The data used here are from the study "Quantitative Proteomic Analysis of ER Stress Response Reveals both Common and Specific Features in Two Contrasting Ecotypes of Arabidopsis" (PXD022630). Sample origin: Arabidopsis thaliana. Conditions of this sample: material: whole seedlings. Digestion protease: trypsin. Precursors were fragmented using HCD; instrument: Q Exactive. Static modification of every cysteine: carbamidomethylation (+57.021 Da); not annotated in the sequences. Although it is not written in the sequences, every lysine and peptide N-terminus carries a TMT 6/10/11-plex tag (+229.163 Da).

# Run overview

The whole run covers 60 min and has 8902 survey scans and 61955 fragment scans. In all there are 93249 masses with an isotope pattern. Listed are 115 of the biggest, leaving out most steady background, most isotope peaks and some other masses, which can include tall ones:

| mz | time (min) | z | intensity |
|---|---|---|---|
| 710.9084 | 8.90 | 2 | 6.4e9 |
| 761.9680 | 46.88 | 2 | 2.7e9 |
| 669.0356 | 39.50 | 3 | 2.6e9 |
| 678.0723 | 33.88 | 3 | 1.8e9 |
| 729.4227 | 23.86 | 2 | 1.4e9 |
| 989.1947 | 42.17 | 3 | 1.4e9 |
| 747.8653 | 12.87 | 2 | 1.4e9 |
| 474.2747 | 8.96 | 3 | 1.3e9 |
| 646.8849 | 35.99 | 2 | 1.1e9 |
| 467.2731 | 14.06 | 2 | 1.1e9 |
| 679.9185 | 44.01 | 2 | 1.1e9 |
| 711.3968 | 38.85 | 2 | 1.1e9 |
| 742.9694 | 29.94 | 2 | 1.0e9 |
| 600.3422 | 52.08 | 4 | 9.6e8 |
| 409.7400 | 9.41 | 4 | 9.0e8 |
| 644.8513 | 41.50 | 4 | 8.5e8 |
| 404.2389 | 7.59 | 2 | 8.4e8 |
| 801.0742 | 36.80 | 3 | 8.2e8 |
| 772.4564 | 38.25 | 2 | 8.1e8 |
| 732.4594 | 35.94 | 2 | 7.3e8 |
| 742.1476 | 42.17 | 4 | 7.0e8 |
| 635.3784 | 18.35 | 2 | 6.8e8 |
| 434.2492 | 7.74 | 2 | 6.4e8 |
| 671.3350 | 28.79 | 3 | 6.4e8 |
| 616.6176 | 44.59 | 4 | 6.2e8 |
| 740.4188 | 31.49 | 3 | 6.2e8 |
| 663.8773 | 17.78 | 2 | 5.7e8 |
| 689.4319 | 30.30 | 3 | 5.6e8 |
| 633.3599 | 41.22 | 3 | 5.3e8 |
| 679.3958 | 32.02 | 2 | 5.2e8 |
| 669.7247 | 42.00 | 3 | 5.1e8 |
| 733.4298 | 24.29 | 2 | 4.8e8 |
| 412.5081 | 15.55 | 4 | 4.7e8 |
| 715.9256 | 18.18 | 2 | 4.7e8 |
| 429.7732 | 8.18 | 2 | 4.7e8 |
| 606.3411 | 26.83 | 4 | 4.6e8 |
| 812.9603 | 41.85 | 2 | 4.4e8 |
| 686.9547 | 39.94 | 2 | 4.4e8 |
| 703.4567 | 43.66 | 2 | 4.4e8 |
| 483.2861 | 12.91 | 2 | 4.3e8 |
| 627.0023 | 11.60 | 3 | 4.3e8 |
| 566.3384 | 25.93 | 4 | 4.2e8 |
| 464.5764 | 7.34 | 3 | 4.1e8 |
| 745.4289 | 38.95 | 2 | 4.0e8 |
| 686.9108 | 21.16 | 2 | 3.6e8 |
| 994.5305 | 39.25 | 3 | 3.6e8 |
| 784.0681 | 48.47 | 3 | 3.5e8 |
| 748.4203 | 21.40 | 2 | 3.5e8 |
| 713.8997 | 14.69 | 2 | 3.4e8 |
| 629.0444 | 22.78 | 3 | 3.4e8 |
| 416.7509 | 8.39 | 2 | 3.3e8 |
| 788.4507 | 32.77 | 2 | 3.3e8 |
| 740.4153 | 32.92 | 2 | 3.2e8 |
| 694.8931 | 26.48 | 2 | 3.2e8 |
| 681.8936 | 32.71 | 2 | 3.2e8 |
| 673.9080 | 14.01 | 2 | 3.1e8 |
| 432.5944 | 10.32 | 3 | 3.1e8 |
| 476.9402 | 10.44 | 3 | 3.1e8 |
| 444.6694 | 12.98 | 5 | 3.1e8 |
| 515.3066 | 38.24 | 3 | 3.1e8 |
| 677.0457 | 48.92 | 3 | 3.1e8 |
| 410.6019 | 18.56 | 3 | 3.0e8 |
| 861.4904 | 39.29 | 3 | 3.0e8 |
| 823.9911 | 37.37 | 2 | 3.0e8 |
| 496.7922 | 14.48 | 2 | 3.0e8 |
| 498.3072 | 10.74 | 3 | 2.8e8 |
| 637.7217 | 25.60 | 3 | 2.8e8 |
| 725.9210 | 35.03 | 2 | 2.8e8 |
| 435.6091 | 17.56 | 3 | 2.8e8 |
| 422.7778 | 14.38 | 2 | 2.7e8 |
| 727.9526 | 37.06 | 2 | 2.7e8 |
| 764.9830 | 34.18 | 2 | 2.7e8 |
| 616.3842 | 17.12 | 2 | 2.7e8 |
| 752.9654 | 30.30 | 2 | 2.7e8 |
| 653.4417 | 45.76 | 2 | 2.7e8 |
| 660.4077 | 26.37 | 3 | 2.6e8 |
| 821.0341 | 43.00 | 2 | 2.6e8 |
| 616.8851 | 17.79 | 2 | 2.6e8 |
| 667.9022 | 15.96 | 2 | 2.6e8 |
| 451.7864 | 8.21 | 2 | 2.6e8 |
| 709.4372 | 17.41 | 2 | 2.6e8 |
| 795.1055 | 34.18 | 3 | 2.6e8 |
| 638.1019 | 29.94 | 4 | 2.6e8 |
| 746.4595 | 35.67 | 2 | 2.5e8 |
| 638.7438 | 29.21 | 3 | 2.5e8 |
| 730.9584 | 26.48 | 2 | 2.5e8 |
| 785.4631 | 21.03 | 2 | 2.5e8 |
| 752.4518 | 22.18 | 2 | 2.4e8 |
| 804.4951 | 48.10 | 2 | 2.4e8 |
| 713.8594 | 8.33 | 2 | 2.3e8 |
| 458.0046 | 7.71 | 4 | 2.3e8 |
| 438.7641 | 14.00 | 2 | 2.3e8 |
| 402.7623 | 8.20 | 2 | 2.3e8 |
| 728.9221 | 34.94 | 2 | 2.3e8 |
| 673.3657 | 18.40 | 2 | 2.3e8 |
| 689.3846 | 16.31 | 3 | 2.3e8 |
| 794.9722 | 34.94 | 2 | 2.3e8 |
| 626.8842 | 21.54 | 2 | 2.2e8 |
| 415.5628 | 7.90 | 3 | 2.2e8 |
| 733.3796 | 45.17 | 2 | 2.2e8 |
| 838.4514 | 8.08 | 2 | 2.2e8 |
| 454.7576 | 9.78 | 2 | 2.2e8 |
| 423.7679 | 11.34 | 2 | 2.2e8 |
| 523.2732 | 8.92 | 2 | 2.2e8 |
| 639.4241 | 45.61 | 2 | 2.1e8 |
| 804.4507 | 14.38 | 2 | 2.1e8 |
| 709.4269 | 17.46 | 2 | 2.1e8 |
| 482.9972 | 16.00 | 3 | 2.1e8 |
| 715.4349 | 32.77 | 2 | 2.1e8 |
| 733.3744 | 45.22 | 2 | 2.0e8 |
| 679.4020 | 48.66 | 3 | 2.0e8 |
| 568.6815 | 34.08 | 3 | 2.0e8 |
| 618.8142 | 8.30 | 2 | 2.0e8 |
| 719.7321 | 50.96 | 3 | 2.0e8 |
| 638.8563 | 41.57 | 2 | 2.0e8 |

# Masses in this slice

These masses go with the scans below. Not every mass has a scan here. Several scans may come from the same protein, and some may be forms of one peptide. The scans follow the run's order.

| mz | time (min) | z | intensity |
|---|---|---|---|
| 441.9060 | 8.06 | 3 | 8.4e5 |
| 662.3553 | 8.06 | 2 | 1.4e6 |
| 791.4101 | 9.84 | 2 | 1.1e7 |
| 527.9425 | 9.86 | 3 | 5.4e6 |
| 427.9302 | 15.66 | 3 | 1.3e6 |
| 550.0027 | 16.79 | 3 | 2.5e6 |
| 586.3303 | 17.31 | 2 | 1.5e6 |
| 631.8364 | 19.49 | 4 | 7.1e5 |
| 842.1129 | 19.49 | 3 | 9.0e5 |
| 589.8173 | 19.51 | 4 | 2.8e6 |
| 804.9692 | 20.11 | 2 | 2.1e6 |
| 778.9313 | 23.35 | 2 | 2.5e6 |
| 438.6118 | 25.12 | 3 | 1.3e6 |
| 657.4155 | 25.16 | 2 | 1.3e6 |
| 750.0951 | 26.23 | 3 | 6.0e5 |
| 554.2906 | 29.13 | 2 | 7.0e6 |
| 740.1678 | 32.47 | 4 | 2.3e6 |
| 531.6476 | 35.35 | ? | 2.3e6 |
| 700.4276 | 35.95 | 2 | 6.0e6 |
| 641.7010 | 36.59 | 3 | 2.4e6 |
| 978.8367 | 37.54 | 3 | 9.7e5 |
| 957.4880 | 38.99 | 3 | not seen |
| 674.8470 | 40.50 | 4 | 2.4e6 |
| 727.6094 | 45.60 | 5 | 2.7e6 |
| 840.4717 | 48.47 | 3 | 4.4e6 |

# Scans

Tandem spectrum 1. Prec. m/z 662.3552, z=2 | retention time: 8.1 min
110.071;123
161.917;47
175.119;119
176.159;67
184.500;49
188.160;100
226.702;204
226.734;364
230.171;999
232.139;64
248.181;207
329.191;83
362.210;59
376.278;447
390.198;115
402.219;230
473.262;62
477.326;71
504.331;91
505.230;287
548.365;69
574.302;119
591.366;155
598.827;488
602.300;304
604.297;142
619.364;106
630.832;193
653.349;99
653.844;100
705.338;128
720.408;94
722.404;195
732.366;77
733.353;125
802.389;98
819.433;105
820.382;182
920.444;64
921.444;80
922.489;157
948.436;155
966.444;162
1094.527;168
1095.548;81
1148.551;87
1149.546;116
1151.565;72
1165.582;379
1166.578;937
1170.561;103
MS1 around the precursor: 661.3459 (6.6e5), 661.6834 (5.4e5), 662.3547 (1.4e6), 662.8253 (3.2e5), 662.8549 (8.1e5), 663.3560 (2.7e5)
Peak annotations:
y1 +K: 376.28
y2 +Q: 504.33
y3 +S: 591.37
y4 +M: 722.40
y6 +AE: 922.49
b2 +GD: 402.22
b3 +A: 473.26
b4 +E: 602.30
b5 +M: 733.35
b6 +S: 820.38
b7 +Q: 948.44
a4: 574.30
a5: 705.34
a7: 920.44
prec-H2O 2+: 653.35
prec-NH3 2+: 653.84
cleaved tag: 230.17
Best candidate: GDAEMSQK
Est. probability: 90%

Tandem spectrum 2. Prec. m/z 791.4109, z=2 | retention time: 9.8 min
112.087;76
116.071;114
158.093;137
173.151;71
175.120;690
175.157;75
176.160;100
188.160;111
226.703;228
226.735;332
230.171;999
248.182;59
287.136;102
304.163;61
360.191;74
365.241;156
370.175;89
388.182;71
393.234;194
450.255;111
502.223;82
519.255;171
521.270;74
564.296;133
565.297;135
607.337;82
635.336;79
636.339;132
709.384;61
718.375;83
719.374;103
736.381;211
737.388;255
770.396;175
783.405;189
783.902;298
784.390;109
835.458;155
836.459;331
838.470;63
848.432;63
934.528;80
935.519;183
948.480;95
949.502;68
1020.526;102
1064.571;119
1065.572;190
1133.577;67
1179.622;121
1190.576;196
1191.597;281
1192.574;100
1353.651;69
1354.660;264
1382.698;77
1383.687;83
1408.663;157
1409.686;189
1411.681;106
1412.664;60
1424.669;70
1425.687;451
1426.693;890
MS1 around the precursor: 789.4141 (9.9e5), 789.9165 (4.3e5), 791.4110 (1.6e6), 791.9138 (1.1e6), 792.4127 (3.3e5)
Peak annotations:
y1 +R: 175.12
y2 +E: 304.16
y4 +NT: 519.26
b1 +Y: 393.23
b2 +G: 450.26
b3 +N: 564.30
b4 +A: 635.34
b5 +T: 736.38
b6 +V: 835.46
b7 +V: 934.53
y1-NH3: 158.09
y2-NH3: 287.14
y3-NH3: 388.18
y4-NH3: 502.22
b5-H2O: 718.38
b5-NH3: 719.37
a1: 365.24
a4: 607.34
imm. R-NH3: 112.09
cleaved tag: 230.17
Best candidate: YGNATVVENTER
Est. probability: 99%

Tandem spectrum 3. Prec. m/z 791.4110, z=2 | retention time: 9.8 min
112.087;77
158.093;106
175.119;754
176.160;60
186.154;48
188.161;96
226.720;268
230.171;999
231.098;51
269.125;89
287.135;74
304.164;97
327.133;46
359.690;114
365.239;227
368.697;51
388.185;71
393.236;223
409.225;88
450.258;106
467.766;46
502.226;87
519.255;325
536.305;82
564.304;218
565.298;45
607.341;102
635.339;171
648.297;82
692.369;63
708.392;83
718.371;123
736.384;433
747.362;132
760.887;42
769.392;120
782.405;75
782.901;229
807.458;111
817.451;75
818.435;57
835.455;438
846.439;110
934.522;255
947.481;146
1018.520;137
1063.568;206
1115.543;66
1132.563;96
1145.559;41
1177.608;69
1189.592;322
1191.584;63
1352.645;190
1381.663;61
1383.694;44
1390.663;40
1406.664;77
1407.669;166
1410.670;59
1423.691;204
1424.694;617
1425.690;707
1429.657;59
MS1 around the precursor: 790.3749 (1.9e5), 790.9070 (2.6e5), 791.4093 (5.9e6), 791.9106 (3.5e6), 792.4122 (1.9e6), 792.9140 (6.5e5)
The same precursor as scan 2 and at about the same time. Shared peaks include scan 2's b3, b4, b5, b6, b7, y1, y2 and y4.
Peak annotations:
y1 +R: 175.12
y2 +E: 304.16
y4 +NT: 519.26
y5 +E: 648.30
y6 +V: 747.36
y7 +V: 846.44
y8 +T: 947.48
y9 +A: 1018.52
y10 +N: 1132.56
y11 +G: 1189.59
b1 +Y: 393.24
b2 +G: 450.26
b3 +N: 564.30
b4 +A: 635.34
b5 +T: 736.38
b6 +V: 835.46
b7 +V: 934.52
b8 +E: 1063.57
b9 +N: 1177.61
y1-NH3: 158.09
y2-NH3: 287.14
y3-NH3: 388.19
y4-NH3: 502.23
y10-NH3: 1115.54
b5-H2O: 718.37
b6-H2O: 817.45
b6-NH3: 818.44
b11-NH3: 1390.66
a1: 365.24
a3: 536.31
a4: 607.34
a5: 708.39
a6: 807.46
prec-H2O 2+: 782.41
prec-NH3 2+: 782.90
int. TE: 231.10
imm. R-NH3: 112.09
cleaved tag: 230.17
b3 13C: 565.30
Best candidate: YGNATVVENTER
Est. probability: 99%

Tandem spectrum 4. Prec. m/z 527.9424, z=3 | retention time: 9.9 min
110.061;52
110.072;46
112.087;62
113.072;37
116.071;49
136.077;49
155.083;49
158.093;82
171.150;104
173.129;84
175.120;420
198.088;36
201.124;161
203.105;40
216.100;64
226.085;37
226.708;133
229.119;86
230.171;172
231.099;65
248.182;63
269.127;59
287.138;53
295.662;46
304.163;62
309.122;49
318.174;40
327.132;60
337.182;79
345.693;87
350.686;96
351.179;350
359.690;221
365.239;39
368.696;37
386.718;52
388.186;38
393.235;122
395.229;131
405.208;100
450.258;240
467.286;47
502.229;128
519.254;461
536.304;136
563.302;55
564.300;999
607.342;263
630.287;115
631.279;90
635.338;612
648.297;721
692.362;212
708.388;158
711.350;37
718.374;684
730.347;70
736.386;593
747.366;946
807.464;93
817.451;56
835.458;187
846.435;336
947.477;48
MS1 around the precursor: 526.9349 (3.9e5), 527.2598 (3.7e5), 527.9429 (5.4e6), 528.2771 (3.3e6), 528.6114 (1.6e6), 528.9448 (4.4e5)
The same neutral mass as scan 2, in a different charge state and at about the same time. The peaks in common include scan 2's b2, b3, b4, b5, b6, y1, y2 and y4.
Peak annotations:
y1 +R: 175.12
y2 +E: 304.16
y3 +T: 405.21
y4 +N: 519.25
y5 +E: 648.30
y6 +V: 747.37
y7 +V: 846.44
y8 +T: 947.48
b1 +Y: 393.24
b2 +G: 450.26
b3 +N: 564.30
b4 +A: 635.34
b5 +T: 736.39
b6 +V: 835.46
y1-NH3: 158.09
y2-NH3: 287.14
y3-NH3: 388.19
y4-NH3: 502.23
y5-H2O: 630.29
b5-H2O: 718.37
b6-H2O: 817.45
a1: 365.24
a3: 536.30
a4: 607.34
a5: 708.39
a6: 807.46
int. TV-CO: 173.13
int. NT-H2O: 198.09
int. TV: 201.12
int. TE-CO: 203.11
int. NT: 216.10
int. VE: 229.12
int. TE: 231.10
imm. R-NH3: 112.09
imm. Y: 136.08
cleaved tag: 230.17
y5-H2O 13C: 631.28
Best candidate: YGNATVVENTER
Est. probability: 90%

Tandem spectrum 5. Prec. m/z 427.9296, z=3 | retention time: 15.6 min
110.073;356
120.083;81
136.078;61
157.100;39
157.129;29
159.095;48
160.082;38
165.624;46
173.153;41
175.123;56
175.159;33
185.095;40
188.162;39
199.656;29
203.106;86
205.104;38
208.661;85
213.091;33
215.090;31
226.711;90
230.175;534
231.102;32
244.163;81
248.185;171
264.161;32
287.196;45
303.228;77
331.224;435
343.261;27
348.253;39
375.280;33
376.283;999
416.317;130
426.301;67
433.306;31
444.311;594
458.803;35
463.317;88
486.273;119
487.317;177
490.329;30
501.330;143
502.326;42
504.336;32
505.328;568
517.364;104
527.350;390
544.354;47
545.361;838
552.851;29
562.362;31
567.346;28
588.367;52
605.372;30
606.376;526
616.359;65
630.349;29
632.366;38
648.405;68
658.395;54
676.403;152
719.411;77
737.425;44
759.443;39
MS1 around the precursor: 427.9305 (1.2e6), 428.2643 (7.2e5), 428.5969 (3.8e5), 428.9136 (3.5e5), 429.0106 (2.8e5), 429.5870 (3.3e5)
Peak annotations:
y1 +K: 376.28
y2 +E: 505.33
y3 +T: 606.38
y4 +M: 737.43
b1 +T: 331.22
b2 +I: 444.31
b3 +T: 545.36
b4 +M: 676.40
y2-H2O: 487.32
y2-H2O 2+: 244.16
y3-H2O: 588.37
y4-H2O: 719.41
b2-H2O: 426.30
b3-H2O: 527.35
b4-H2O: 658.40
b5-H2O: 759.44
a1: 303.23
a2: 416.32
a3: 517.36
a4: 648.41
int. TE-CO: 203.11
int. TE-H2O: 213.09
int. TE: 231.10
cleaved tag: 230.18
Best candidate: TITMTEK
Est. probability: 95%
Competing matches: TLTMTEK, probability 5%

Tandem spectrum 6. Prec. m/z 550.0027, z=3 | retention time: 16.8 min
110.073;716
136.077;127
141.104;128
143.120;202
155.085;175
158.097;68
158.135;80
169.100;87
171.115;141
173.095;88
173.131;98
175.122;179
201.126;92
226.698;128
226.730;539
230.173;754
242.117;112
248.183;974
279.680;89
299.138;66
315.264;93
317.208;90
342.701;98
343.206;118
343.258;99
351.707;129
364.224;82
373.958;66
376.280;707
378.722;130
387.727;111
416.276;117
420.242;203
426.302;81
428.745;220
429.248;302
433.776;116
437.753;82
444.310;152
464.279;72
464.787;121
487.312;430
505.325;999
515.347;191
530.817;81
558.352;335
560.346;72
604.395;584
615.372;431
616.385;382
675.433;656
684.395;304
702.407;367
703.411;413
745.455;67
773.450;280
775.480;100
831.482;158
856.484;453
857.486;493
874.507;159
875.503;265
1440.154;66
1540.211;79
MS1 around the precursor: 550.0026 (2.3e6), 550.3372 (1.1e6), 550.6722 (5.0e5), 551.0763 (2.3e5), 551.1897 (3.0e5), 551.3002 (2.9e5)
Peak annotations:
y1 +K: 376.28
y2 +E: 505.33
y3 +V: 604.40
y4 +A: 675.43
b1 +S: 317.21
b2 +V: 416.28
b3 +A: 487.31
b4 +A: 558.35
b5 +G: 615.37
b6 +S: 702.41
b7 +A: 773.45
b6-H2O: 684.40
b8-H2O: 856.48
a7: 745.46
int. ATVA: 343.21
cleaved tag: 230.17
b8-H2O 13C: 857.49
Best candidate: SVAAGSATVAVEK
Est. probability: 99%

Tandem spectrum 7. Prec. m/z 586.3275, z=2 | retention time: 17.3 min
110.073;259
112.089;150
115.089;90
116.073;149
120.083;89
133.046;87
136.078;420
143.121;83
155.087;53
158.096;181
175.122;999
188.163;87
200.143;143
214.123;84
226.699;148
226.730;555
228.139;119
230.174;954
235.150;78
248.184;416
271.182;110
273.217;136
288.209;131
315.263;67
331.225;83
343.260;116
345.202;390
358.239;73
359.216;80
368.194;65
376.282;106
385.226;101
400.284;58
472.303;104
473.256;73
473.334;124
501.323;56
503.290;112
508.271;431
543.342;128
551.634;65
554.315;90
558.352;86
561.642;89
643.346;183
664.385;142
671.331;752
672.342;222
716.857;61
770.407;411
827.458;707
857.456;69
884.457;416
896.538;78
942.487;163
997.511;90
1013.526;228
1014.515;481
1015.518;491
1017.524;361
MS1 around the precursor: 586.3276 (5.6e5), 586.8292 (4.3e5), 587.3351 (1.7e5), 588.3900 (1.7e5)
Peak annotations:
y1 +R: 175.12
y2 +I: 288.21
y4 +VN: 501.32
y5 +Y: 664.39
y6 +Y: 827.46
b1 +D: 345.20
b2 +Y: 508.27
b3 +Y: 671.33
b4 +V: 770.41
b5 +N: 884.46
y1-NH3: 158.10
y2-NH3: 271.18
y3-NH3: 385.23
a3: 643.35
int. NI-CO: 200.14
int. VN: 214.12
int. NI: 228.14
imm. R-NH3: 112.09
imm. Y: 136.08
cleaved tag: 230.17
b3 13C: 672.34
Best candidate: DYYVNIR
Est. probability: 99%

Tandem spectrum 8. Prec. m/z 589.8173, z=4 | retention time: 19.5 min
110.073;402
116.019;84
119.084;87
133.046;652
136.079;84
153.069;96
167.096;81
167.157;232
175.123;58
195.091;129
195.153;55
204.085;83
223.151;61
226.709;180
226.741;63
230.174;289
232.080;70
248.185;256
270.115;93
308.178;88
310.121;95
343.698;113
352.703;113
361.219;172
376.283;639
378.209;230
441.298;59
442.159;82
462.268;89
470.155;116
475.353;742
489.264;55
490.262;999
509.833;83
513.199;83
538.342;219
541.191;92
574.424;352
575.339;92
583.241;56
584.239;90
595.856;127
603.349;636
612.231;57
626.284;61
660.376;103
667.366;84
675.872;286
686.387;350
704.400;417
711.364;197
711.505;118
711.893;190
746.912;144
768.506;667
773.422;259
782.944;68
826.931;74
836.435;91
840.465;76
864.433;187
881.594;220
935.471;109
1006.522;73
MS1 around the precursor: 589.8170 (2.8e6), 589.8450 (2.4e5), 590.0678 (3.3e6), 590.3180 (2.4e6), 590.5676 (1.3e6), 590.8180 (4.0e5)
Peak annotations:
y1 +K: 376.28
y2 +V: 475.35
y3 +V: 574.42
y5 +GH: 768.51
y6 +L: 881.59
y6 2+: 441.30
y7 2+ +H: 509.83
y8 2+ +G: 538.34
y9 2+ +D: 595.86
y10 2+ +C: 675.87
y12 2+ +AA: 746.91
y13 2+ +C: 826.93
b1 +M: 361.22
b2 +E: 490.26
b3 +I: 603.35
b4 +T: 704.40
b5 +C: 864.43
b6 +A: 935.47
y10-NH3 2+: 667.37
b4-H2O: 686.39
a2: 462.27
a5: 836.44
int. GH-CO: 167.10
int. GH: 195.09
int. CA-CO: 204.09
int. CA: 232.08
int. GHL: 308.18
int. DGH: 310.12
int. CDGH: 470.16
imm. H: 110.07
imm. C(cam): 133.05
cleaved tag: 230.17
Best candidate: MEITCAACDGHLGHVVK
Est. probability: 99%

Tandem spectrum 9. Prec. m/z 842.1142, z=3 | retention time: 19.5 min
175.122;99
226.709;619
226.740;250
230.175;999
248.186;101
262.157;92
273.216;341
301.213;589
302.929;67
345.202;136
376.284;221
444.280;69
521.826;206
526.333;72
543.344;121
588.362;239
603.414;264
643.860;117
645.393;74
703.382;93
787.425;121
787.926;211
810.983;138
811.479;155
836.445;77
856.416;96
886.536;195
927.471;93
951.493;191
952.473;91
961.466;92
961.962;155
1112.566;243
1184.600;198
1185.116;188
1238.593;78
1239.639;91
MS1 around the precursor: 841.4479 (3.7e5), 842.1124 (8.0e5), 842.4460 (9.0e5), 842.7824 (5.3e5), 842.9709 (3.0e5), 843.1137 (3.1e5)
Peak annotations:
y1 +K: 376.28
y3 +QV: 603.41
y6 +PAD: 886.54
y7 2+ +R: 521.83
y9 2+ +ED: 643.86
y12 2+ +TAD: 787.43
y18 2+: 1112.57
b1 +A: 301.21
b4 +PAG: 526.33
b7 +FYD: 951.49
b10 +TAD: 1238.59
b16 2+: 961.47
b16-H2O 2+: 952.47
a1: 273.22
cleaved tag: 230.18
y12 2+ 13C: 787.93
b16 2+ 13C: 961.96
Best candidate: APAGFYDTADEDRPADQVK
Est. probability: 99%

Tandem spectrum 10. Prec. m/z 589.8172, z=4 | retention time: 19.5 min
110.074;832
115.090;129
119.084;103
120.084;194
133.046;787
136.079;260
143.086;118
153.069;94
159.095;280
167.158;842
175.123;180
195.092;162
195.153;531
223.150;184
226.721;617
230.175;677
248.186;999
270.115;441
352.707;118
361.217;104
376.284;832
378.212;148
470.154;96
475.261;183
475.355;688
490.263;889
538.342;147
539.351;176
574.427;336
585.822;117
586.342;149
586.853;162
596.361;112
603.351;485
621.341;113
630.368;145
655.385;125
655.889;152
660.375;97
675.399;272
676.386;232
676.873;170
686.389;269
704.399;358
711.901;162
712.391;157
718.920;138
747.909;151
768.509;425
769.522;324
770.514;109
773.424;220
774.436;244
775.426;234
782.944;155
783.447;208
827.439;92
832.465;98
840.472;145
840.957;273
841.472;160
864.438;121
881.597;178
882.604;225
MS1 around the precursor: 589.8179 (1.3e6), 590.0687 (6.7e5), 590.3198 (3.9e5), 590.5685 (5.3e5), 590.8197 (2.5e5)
Same precursor as scan 8 and at about the same time. The peaks in common include scan 8's b4, b5, y1, y2, y3, y5, y6 and y8 2+.
Peak annotations:
y1 +K: 376.28
y2 +V: 475.36
y3 +V: 574.43
y5 +GH: 768.51
y6 +L: 881.60
y8 2+ +GH: 538.34
b1 +M: 361.22
b2 +E: 490.26
b3 +I: 603.35
b4 +T: 704.40
b5 +C: 864.44
y9-H2O 2+: 586.85
b4-H2O: 686.39
int. CDGH: 470.15
imm. H: 110.07
imm. C(cam): 133.05
cleaved tag: 230.18
y5 13C: 769.52
y5 13C2: 770.51
Best candidate: MEITCAACDGHLGHVVK
Est. probability: 99%

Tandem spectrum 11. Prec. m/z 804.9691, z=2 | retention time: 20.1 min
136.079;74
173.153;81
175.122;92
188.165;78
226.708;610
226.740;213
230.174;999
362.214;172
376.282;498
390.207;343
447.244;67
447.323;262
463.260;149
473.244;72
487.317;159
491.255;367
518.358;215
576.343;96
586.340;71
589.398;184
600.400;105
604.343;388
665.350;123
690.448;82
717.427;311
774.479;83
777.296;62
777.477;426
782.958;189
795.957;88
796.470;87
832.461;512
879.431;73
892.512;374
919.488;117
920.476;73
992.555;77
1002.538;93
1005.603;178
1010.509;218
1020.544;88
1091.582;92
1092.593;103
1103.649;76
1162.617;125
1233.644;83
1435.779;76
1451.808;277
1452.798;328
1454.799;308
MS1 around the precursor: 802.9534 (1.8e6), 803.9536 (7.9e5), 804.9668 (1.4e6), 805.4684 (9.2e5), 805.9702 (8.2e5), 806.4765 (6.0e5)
Peak annotations:
y1 +K: 376.28
y2 +A: 447.32
y3 +A: 518.36
y4 +A: 589.40
y5 +T: 690.45
y6 +S: 777.48
y7 +D: 892.51
y8 +I: 1005.60
b1 +C: 390.21
b2 +T: 491.26
b3 +L: 604.34
b4 +I: 717.43
b5 +D: 832.46
b6 +S: 919.49
b7 +T: 1020.54
b8 +A: 1091.58
b9 +A: 1162.62
b10 +A: 1233.64
b2-H2O: 473.24
b3-H2O: 586.34
b7-H2O: 1002.54
a1: 362.21
a2: 463.26
a3: 576.34
a7: 992.56
prec-H2O 2+: 795.96
prec-NH3 2+: 796.47
cleaved tag: 230.17
b6 13C: 920.48
b8 13C: 1092.59
Best candidate: CTLIDSTAAAK
Est. probability: 99%

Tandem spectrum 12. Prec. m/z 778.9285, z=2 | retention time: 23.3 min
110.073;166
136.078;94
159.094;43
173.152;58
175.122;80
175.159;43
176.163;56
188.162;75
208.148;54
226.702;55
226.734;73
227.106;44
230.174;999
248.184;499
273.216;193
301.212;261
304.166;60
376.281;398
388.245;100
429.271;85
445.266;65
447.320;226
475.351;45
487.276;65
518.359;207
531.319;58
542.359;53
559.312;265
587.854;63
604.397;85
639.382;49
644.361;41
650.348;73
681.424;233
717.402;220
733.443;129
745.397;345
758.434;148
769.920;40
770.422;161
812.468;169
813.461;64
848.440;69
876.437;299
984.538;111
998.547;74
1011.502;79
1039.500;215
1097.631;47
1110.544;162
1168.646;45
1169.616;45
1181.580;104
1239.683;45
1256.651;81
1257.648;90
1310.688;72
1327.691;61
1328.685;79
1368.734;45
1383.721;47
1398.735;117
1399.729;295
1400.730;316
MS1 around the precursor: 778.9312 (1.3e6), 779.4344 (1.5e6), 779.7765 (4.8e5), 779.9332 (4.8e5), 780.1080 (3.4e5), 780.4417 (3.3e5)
Peak annotations:
y1 +K: 376.28
y2 +A: 447.32
y3 +A: 518.36
y4 +Y: 681.42
y5 +M: 812.47
y6 +W: 998.55
y8 +GN: 1169.62
y9 +S: 1256.65
b1 +A: 301.21
b2 +S: 388.25
b3 +G: 445.27
b4 +N: 559.31
b5 +W: 745.40
b6 +M: 876.44
b7 +Y: 1039.50
b8 +A: 1110.54
b9 +A: 1181.58
a1: 273.22
a4: 531.32
a5: 717.40
a6: 848.44
a7: 1011.50
prec-H2O 2+: 769.92
prec-NH3 2+: 770.42
imm. Y: 136.08
imm. W: 159.09
cleaved tag: 230.17
y5 13C: 813.46
y9 13C: 1257.65
Best candidate: ASGNWMYAAK
Est. probability: 99%

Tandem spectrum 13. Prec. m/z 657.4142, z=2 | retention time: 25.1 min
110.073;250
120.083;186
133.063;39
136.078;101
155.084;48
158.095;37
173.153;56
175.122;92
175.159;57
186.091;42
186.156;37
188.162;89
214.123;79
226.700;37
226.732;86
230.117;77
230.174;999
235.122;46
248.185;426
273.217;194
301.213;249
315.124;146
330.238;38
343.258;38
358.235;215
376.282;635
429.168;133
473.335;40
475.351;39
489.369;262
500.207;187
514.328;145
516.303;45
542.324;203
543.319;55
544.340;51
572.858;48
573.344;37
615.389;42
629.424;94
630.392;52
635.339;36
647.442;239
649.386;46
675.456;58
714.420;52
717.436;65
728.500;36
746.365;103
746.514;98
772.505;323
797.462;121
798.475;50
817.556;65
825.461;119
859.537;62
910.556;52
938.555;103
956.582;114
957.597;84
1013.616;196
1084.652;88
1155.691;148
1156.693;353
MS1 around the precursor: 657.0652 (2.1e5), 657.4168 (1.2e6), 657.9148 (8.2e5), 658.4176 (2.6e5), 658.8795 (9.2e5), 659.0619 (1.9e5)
Peak annotations:
y1 +K: 376.28
y2 +L: 489.37
y3 +W: 675.46
y4 +P: 772.51
y5 +S: 859.54
y7 +GP: 1013.62
b1 +A: 301.21
b2 +G: 358.24
b4 +PS: 542.32
b6 +PW: 825.46
b7 +L: 938.56
a1: 273.22
a2: 330.24
a4: 514.33
a6: 797.46
a7: 910.56
cleaved tag: 230.17
b4 13C: 543.32
a6 13C: 798.48
Best candidate: AGPSPWLK
Est. probability: 99%

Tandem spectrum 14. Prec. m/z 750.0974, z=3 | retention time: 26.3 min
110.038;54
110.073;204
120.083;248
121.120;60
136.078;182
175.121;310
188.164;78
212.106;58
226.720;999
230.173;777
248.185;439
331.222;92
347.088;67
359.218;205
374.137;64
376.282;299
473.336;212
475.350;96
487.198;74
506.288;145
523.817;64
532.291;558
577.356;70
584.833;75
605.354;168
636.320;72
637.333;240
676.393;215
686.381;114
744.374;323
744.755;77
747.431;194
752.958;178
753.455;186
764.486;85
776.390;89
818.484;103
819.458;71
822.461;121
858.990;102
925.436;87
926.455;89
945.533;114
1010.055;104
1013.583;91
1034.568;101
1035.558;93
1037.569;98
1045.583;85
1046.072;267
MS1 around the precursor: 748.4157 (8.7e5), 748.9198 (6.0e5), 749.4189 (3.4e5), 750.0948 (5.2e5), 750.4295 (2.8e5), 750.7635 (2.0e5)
Peak annotations:
y1 +R: 175.12
y5: 532.29
y7 +PD: 744.37
y14 2+: 822.46
y16 2+ +FV: 945.53
b1 +E: 359.22
b2 +F: 506.29
b3 +V: 605.35
b4 +A: 676.39
b5 +A: 747.43
b6 +A: 818.48
b8 +SE: 1034.57
b10 2+ +LK: 752.96
b12 2+ +PD: 858.99
b16 2+: 1037.57
a1: 331.22
a3: 577.36
imm. F: 120.08
cleaved tag: 230.17
b10 2+ 13C: 753.46
b8 13C: 1035.56
Best candidate: EFVAAASELKPDSGVNR
Est. probability: 99%

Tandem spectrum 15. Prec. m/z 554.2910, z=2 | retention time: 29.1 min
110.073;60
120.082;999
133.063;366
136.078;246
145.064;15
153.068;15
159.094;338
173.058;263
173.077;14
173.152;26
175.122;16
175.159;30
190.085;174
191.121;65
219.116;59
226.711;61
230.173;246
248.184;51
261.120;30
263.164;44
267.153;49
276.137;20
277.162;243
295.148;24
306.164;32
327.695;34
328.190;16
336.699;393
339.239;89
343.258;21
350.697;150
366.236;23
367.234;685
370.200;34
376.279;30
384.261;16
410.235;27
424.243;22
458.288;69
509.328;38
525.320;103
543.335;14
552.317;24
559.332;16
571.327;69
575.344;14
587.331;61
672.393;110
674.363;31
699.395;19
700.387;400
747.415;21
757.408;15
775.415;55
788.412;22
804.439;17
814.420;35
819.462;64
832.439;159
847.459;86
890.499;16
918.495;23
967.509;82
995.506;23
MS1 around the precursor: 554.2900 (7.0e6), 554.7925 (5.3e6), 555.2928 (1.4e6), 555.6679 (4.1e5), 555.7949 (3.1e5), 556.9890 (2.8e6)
Peak annotations:
y1 +N: 133.06
y2 +G: 190.09
y3 +A: 261.12
b1 +H: 367.23
b3 +WF: 700.39
b4 +F: 847.46
b5 +A: 918.50
y2-NH3: 173.06
a1: 339.24
a2: 525.32
a3: 672.39
a4: 819.46
a5: 890.50
int. FA-CO: 191.12
int. FA: 219.12
int. FF-CO: 267.15
int. FAG: 276.14
int. FF: 295.15
imm. H: 110.07
imm. F: 120.08
imm. W: 159.09
cleaved tag: 230.17
Best candidate: HWFFAGN
Est. probability: 99%

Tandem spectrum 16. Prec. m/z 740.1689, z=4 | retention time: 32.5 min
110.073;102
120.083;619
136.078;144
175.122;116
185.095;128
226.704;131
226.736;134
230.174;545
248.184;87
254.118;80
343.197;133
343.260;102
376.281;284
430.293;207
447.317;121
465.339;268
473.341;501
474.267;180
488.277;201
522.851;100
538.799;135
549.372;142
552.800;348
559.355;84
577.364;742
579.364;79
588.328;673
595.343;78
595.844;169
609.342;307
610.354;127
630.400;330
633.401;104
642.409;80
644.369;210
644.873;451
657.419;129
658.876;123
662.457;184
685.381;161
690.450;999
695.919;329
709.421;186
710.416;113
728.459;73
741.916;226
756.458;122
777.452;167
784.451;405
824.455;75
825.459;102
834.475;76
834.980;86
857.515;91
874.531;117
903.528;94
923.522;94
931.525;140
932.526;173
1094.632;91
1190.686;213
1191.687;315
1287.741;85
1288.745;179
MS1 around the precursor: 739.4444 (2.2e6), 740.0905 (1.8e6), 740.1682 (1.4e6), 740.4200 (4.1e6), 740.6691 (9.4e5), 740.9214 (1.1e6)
Peak annotations:
y1 +K: 376.28
y2 +P: 473.34
y4 2+ +VK: 465.34
y5 2+ +D: 522.85
y7 2+ +SQ: 630.40
y8 2+ +M: 695.92
y9 2+ +Y: 777.45
y10 2+ +N: 834.48
b1 +L: 343.26
b2 +S: 430.29
b3 +F: 577.36
b4 +I: 690.45
b6 +PS: 874.53
b3-H2O: 559.36
a3: 549.37
a4: 662.46
imm. F: 120.08
imm. Y: 136.08
cleaved tag: 230.17
y10 2+ 13C: 834.98
Best candidate: LSFIPSSTNNNYMSQDVKPK
Est. probability: 99%
Another precursor seems to contribute: VSAGLAENQSLSEAWAK (3+, m/z 740.41): y2 447.32, y3 633.40, b5 657.42, b6 728.46, b7 857.52

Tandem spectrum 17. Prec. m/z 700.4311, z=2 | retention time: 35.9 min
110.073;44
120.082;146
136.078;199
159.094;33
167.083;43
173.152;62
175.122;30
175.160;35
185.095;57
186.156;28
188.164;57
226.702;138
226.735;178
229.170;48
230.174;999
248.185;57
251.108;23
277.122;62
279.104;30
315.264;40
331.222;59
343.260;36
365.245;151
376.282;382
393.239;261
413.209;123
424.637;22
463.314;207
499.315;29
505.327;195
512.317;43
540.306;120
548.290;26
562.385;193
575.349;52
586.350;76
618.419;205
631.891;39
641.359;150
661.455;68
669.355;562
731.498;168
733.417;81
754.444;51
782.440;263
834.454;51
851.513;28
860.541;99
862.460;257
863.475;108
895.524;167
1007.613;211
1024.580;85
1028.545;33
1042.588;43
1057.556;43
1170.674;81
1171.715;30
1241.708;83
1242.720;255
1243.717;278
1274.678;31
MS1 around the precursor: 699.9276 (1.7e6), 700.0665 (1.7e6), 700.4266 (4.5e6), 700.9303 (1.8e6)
Peak annotations:
y1 +K: 376.28
y2 +E: 505.33
y4 +IL: 731.50
y5 +E: 860.54
y6 +F: 1007.61
b1 +Y: 393.24
b2 +F: 540.31
b3 +E: 669.36
b4 +I: 782.44
b5 +L: 895.52
b6 +E: 1024.58
a1: 365.25
a2: 512.32
a3: 641.36
a4: 754.44
int. FE: 277.12
imm. F: 120.08
imm. Y: 136.08
cleaved tag: 230.17
Best candidate: YFEILEK
Est. probability: 99%

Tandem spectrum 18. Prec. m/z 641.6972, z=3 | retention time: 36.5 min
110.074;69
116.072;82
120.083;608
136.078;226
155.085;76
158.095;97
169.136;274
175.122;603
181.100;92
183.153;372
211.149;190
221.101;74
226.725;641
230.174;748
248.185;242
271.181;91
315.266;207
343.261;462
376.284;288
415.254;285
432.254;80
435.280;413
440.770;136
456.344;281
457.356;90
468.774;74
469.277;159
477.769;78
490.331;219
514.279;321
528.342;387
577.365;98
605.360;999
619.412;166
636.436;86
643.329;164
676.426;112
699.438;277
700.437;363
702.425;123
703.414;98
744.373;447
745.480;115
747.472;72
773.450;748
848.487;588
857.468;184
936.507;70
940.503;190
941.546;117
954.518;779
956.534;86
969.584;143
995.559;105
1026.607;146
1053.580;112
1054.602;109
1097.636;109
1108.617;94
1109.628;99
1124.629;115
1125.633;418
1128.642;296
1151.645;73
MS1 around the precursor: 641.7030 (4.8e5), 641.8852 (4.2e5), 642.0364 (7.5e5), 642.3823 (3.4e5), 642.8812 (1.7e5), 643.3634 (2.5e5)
Peak annotations:
y1 +R: 175.12
y6: 514.28
y7 +E: 643.33
y8 +T: 744.37
y9 +L: 857.47
y10 +P: 954.52
y10 2+: 477.77
y11 +V: 1053.58
b1 +I: 343.26
b2 +F: 490.33
b3 +D: 605.36
b4 +P: 702.43
b5 +A: 773.45
b7 +PV: 969.58
y1-NH3: 158.10
y10-H2O: 936.51
a1: 315.27
a3: 577.37
int. GP: 155.09
int. PL-CO: 183.15
int. PL: 211.15
imm. F: 120.08
cleaved tag: 230.17
Best candidate: IFDPAPVPLTEGGPAGR
Est. probability: 99%

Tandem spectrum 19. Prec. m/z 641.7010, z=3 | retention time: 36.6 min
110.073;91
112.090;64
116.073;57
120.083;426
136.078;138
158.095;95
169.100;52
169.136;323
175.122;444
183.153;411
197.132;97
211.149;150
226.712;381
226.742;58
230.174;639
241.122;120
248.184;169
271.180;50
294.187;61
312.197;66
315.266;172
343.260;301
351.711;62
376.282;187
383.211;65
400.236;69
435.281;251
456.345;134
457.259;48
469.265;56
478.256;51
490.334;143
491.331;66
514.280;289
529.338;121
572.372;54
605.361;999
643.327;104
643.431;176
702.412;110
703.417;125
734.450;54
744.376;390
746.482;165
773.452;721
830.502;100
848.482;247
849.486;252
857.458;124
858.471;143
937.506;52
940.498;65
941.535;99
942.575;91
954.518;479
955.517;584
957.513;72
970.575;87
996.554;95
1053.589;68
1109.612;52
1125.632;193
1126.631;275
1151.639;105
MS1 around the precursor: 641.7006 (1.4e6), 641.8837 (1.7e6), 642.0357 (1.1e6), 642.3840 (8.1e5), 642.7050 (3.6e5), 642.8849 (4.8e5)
Same precursor as scan 18 and at about the same time. The peaks in common include scan 18's b5, y1, y6, y7, y8, y9, y10 and y11.
Peak annotations:
y1 +R: 175.12
y4 +PAG: 400.24
y5 +G: 457.26
y6 +G: 514.28
y7 +E: 643.33
y8 +T: 744.38
y9 +L: 857.46
y10 +P: 954.52
y11 +V: 1053.59
b1 +I: 343.26
b2 +F: 490.33
b3 +D: 605.36
b4 +P: 702.41
b5 +A: 773.45
y1-NH3: 158.10
y4-NH3: 383.21
a1: 315.27
int. PA: 169.10
int. PV-CO: 169.14
int. PL-CO: 183.15
int. PV: 197.13
int. PL: 211.15
int. PVP: 294.19
int. PLT: 312.20
imm. R-NH3: 112.09
imm. F: 120.08
cleaved tag: 230.17
b2 13C: 491.33
Best candidate: IFDPAPVPLTEGGPAGR
Est. probability: 99%

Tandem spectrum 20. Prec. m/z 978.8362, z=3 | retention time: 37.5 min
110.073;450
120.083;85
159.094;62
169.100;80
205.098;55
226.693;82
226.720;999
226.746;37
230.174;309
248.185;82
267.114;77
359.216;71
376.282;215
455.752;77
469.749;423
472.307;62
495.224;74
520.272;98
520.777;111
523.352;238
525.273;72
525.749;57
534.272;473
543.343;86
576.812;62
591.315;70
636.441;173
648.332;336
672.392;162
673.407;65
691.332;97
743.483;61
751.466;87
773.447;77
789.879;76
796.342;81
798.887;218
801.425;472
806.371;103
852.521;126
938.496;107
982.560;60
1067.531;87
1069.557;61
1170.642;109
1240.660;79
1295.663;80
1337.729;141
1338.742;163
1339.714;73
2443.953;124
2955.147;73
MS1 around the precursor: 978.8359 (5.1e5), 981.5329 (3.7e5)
Peak annotations:
y1 +K: 376.28
y2 +F: 523.35
y3 +L: 636.44
y4 +D: 751.47
y5 +T: 852.52
y9: 1240.66
y10 +P: 1337.73
b1 +E: 359.22
b2 +I: 472.31
b3 +A: 543.34
b4 +E: 672.39
b5 +E: 801.43
b6 +H: 938.50
b6 2+: 469.75
b7 +E: 1067.53
b7 2+: 534.27
b9 +LD: 1295.66
b9 2+: 648.33
b11 2+ +WD: 798.89
y8-NH3 2+: 576.81
b7-H2O 2+: 525.27
b11-H2O 2+: 789.88
a5: 773.45
int. PA: 169.10
int. EH: 267.11
int. HELD: 495.22
imm. H: 110.07
imm. F: 120.08
imm. W: 159.09
cleaved tag: 230.17
b4 13C: 673.41
y10 13C: 1338.74
Best candidate: EIAEEHELDWDPASTETDLFK as its M+1 isotope
Est. probability: 99%

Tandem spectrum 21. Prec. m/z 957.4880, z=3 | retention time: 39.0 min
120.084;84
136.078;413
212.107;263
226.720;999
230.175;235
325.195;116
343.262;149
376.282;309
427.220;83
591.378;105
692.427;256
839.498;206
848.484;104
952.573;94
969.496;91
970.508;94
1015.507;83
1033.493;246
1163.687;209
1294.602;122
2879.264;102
Peak annotations:
y1 +K: 376.28
y3 +SQ: 591.38
y4 +T: 692.43
y5 +F: 839.50
y6 +L: 952.57
y8 +PN: 1163.69
b1 +L: 343.26
b7: 1033.49
b7-CH4SO: 969.50
int. PN: 212.11
int. PNL: 325.20
imm. F: 120.08
imm. Y: 136.08
cleaved tag: 230.18
b7-CH4SO 13C: 970.51
Best candidate: LPSM[Oxidation]EDDPYYSYPNLFTSQK as its M+1 isotope
Est. probability: 90%

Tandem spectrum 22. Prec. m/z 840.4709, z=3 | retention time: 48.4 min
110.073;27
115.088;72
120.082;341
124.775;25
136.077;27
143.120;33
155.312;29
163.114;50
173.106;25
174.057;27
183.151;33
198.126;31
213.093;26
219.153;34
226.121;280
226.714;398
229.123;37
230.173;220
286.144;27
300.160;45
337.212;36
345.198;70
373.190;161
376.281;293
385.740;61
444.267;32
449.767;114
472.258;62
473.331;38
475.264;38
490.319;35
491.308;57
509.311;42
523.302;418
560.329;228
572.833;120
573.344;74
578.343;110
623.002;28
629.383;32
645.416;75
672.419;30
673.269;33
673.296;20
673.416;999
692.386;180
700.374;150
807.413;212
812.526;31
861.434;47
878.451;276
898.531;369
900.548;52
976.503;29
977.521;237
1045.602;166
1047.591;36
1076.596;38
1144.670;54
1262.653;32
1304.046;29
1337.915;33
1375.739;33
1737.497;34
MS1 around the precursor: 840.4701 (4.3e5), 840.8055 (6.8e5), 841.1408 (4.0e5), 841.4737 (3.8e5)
Peak annotations:
y1 +K: 376.28
y2 +D: 491.31
y3 +S: 578.34
y4 +N: 692.39
y5 +D: 807.41
y6 +A: 878.45
y7 +V: 977.52
y8 +V: 1076.60
y10 +DA: 1262.65
y11 +L: 1375.74
b3 +TTQ: 560.33
b4 +I: 673.42
b6 +PQ: 898.53
b7 +F: 1045.60
b8 +V: 1144.67
a4: 645.42
int. PQ-CO: 198.13
int. PQ: 226.12
int. LD: 229.12
int. DAV: 286.14
int. LDA: 300.16
int. PQF: 373.19
int. PQFV: 472.26
int. FVLD: 475.26
int. PQFVLD: 700.37
imm. F: 120.08
cleaved tag: 230.17
Best candidate: TTQIPQFVLDAVVADNSDK
Est. probability: 99%

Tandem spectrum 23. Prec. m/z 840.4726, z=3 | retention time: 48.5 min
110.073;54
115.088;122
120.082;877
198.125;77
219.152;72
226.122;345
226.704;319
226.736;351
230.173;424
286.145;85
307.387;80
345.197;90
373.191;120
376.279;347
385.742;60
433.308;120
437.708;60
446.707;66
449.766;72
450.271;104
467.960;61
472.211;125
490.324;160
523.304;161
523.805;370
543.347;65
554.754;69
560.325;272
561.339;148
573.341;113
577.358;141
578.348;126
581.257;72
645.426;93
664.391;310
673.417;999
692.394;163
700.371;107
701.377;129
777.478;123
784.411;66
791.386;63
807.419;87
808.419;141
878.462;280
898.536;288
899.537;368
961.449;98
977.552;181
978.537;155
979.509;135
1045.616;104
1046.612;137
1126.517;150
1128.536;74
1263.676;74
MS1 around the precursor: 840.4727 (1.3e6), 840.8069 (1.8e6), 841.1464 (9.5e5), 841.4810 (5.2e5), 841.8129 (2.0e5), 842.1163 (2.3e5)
The same precursor as scan 22 and at about the same time. The peaks in common include scan 22's b4, b6, b7, y1, y3, y4, y5 and y6.
Peak annotations:
y1 +K: 376.28
y3 +SD: 578.35
y4 +N: 692.39
y5 +D: 807.42
y6 +A: 878.46
y7 +V: 977.55
b3 +TTQ: 560.33
b4 +I: 673.42
b6 +PQ: 898.54
b7 +F: 1045.62
a4: 645.43
int. DAV: 286.15
int. PQF: 373.19
int. PQFVLD: 700.37
imm. F: 120.08
cleaved tag: 230.17
b3 13C: 561.34
Best candidate: TTQIPQFVLDAVVADNSDK
Est. probability: 99%

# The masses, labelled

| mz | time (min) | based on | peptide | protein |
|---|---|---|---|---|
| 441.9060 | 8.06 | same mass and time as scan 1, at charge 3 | GDAEMSQK | At1g74260 |
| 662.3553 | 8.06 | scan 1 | GDAEMSQK | At1g74260 |
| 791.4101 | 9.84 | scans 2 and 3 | YGNATVVENTER | MEC18.18 |
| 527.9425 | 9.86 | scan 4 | YGNATVVENTER | MEC18.18 |
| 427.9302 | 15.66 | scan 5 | TITMTEK | MEC18.18 |
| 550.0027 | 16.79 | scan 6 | SVAAGSATVAVEK | MEC18.18 |
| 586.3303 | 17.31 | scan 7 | DYYVNIR | At2g47250 |
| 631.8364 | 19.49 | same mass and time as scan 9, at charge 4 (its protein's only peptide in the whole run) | APAGFYDTADEDRPADQVK | CDC5 (rests on one peptide) |
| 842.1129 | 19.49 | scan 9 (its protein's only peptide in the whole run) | APAGFYDTADEDRPADQVK | CDC5 (rests on one peptide) |
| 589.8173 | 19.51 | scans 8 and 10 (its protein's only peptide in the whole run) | MEITCAACDGHLGHVVK | MSRB9 (rests on one peptide) |
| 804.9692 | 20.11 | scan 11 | CTLIDSTAAAK | At1g74260 |
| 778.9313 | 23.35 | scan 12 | ASGNWMYAAK | At1g74260 |
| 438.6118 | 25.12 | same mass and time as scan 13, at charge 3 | AGPSPWLK | At1g74260 |
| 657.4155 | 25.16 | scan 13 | AGPSPWLK | At1g74260 |
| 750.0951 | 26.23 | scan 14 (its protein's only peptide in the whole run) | EFVAAASELKPDSGVNR | ISTL1 (rests on one peptide) |
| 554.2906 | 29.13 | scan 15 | HWFFAGN | At1g74260 |
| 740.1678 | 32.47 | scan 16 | LSFIPSSTNNNYMSQDVKPK | At1g74260 |
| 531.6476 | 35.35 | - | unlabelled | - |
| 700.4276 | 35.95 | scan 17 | YFEILEK | At2g47250 |
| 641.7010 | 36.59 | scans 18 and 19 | IFDPAPVPLTEGGPAGR | At2g47250 |
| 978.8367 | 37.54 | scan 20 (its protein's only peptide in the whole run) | EIAEEHELDWDPASTETDLFK as its M+1 isotope | ISTL1 (rests on one peptide) |
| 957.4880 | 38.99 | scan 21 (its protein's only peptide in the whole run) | LPSM[Oxidation]EDDPYYSYPNLFTSQK as its M+1 isotope | ISTL1 (rests on one peptide) |
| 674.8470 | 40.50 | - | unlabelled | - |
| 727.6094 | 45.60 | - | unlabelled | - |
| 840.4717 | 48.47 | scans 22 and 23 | TTQIPQFVLDAVVADNSDK | At2g47250 |

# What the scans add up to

- Scans 1, 11, 12, 13, 15 and 16: 6 peptides of Probable phosphoribosylformylglycinamidine synthase, chloroplastic/mitochondrial (At1g74260, Q9M8D3). These scans cover residues 317-323, 571-578, 682-692, 844-853, 1122-1141 and 1388-1395 of its 1407 residues.
- Scans 2, 3, 4, 5 and 6: 3 peptides of Aha1 domain-containing protein (MEC18.18, Q9LHL7). These scans cover residues 182-194, 225-231 and 331-342 of its 360 residues.
- Scans 7, 17, 18, 19, 22 and 23: 4 peptides of Probable pre-mRNA-splicing factor ATP-dependent RNA helicase DEAH3 (At2g47250, O22899). These scans cover residues 55-61, 95-113, 330-346 and 615-621 of its 729 residues.
- Scans 14, 20 and 21: 3 peptides of Regulator of Vps4 activity in the MVB pathway protein (ISTL1, F4HUX0). These scans cover residues 136-152, 204-224 and 610-629 of its 649 residues.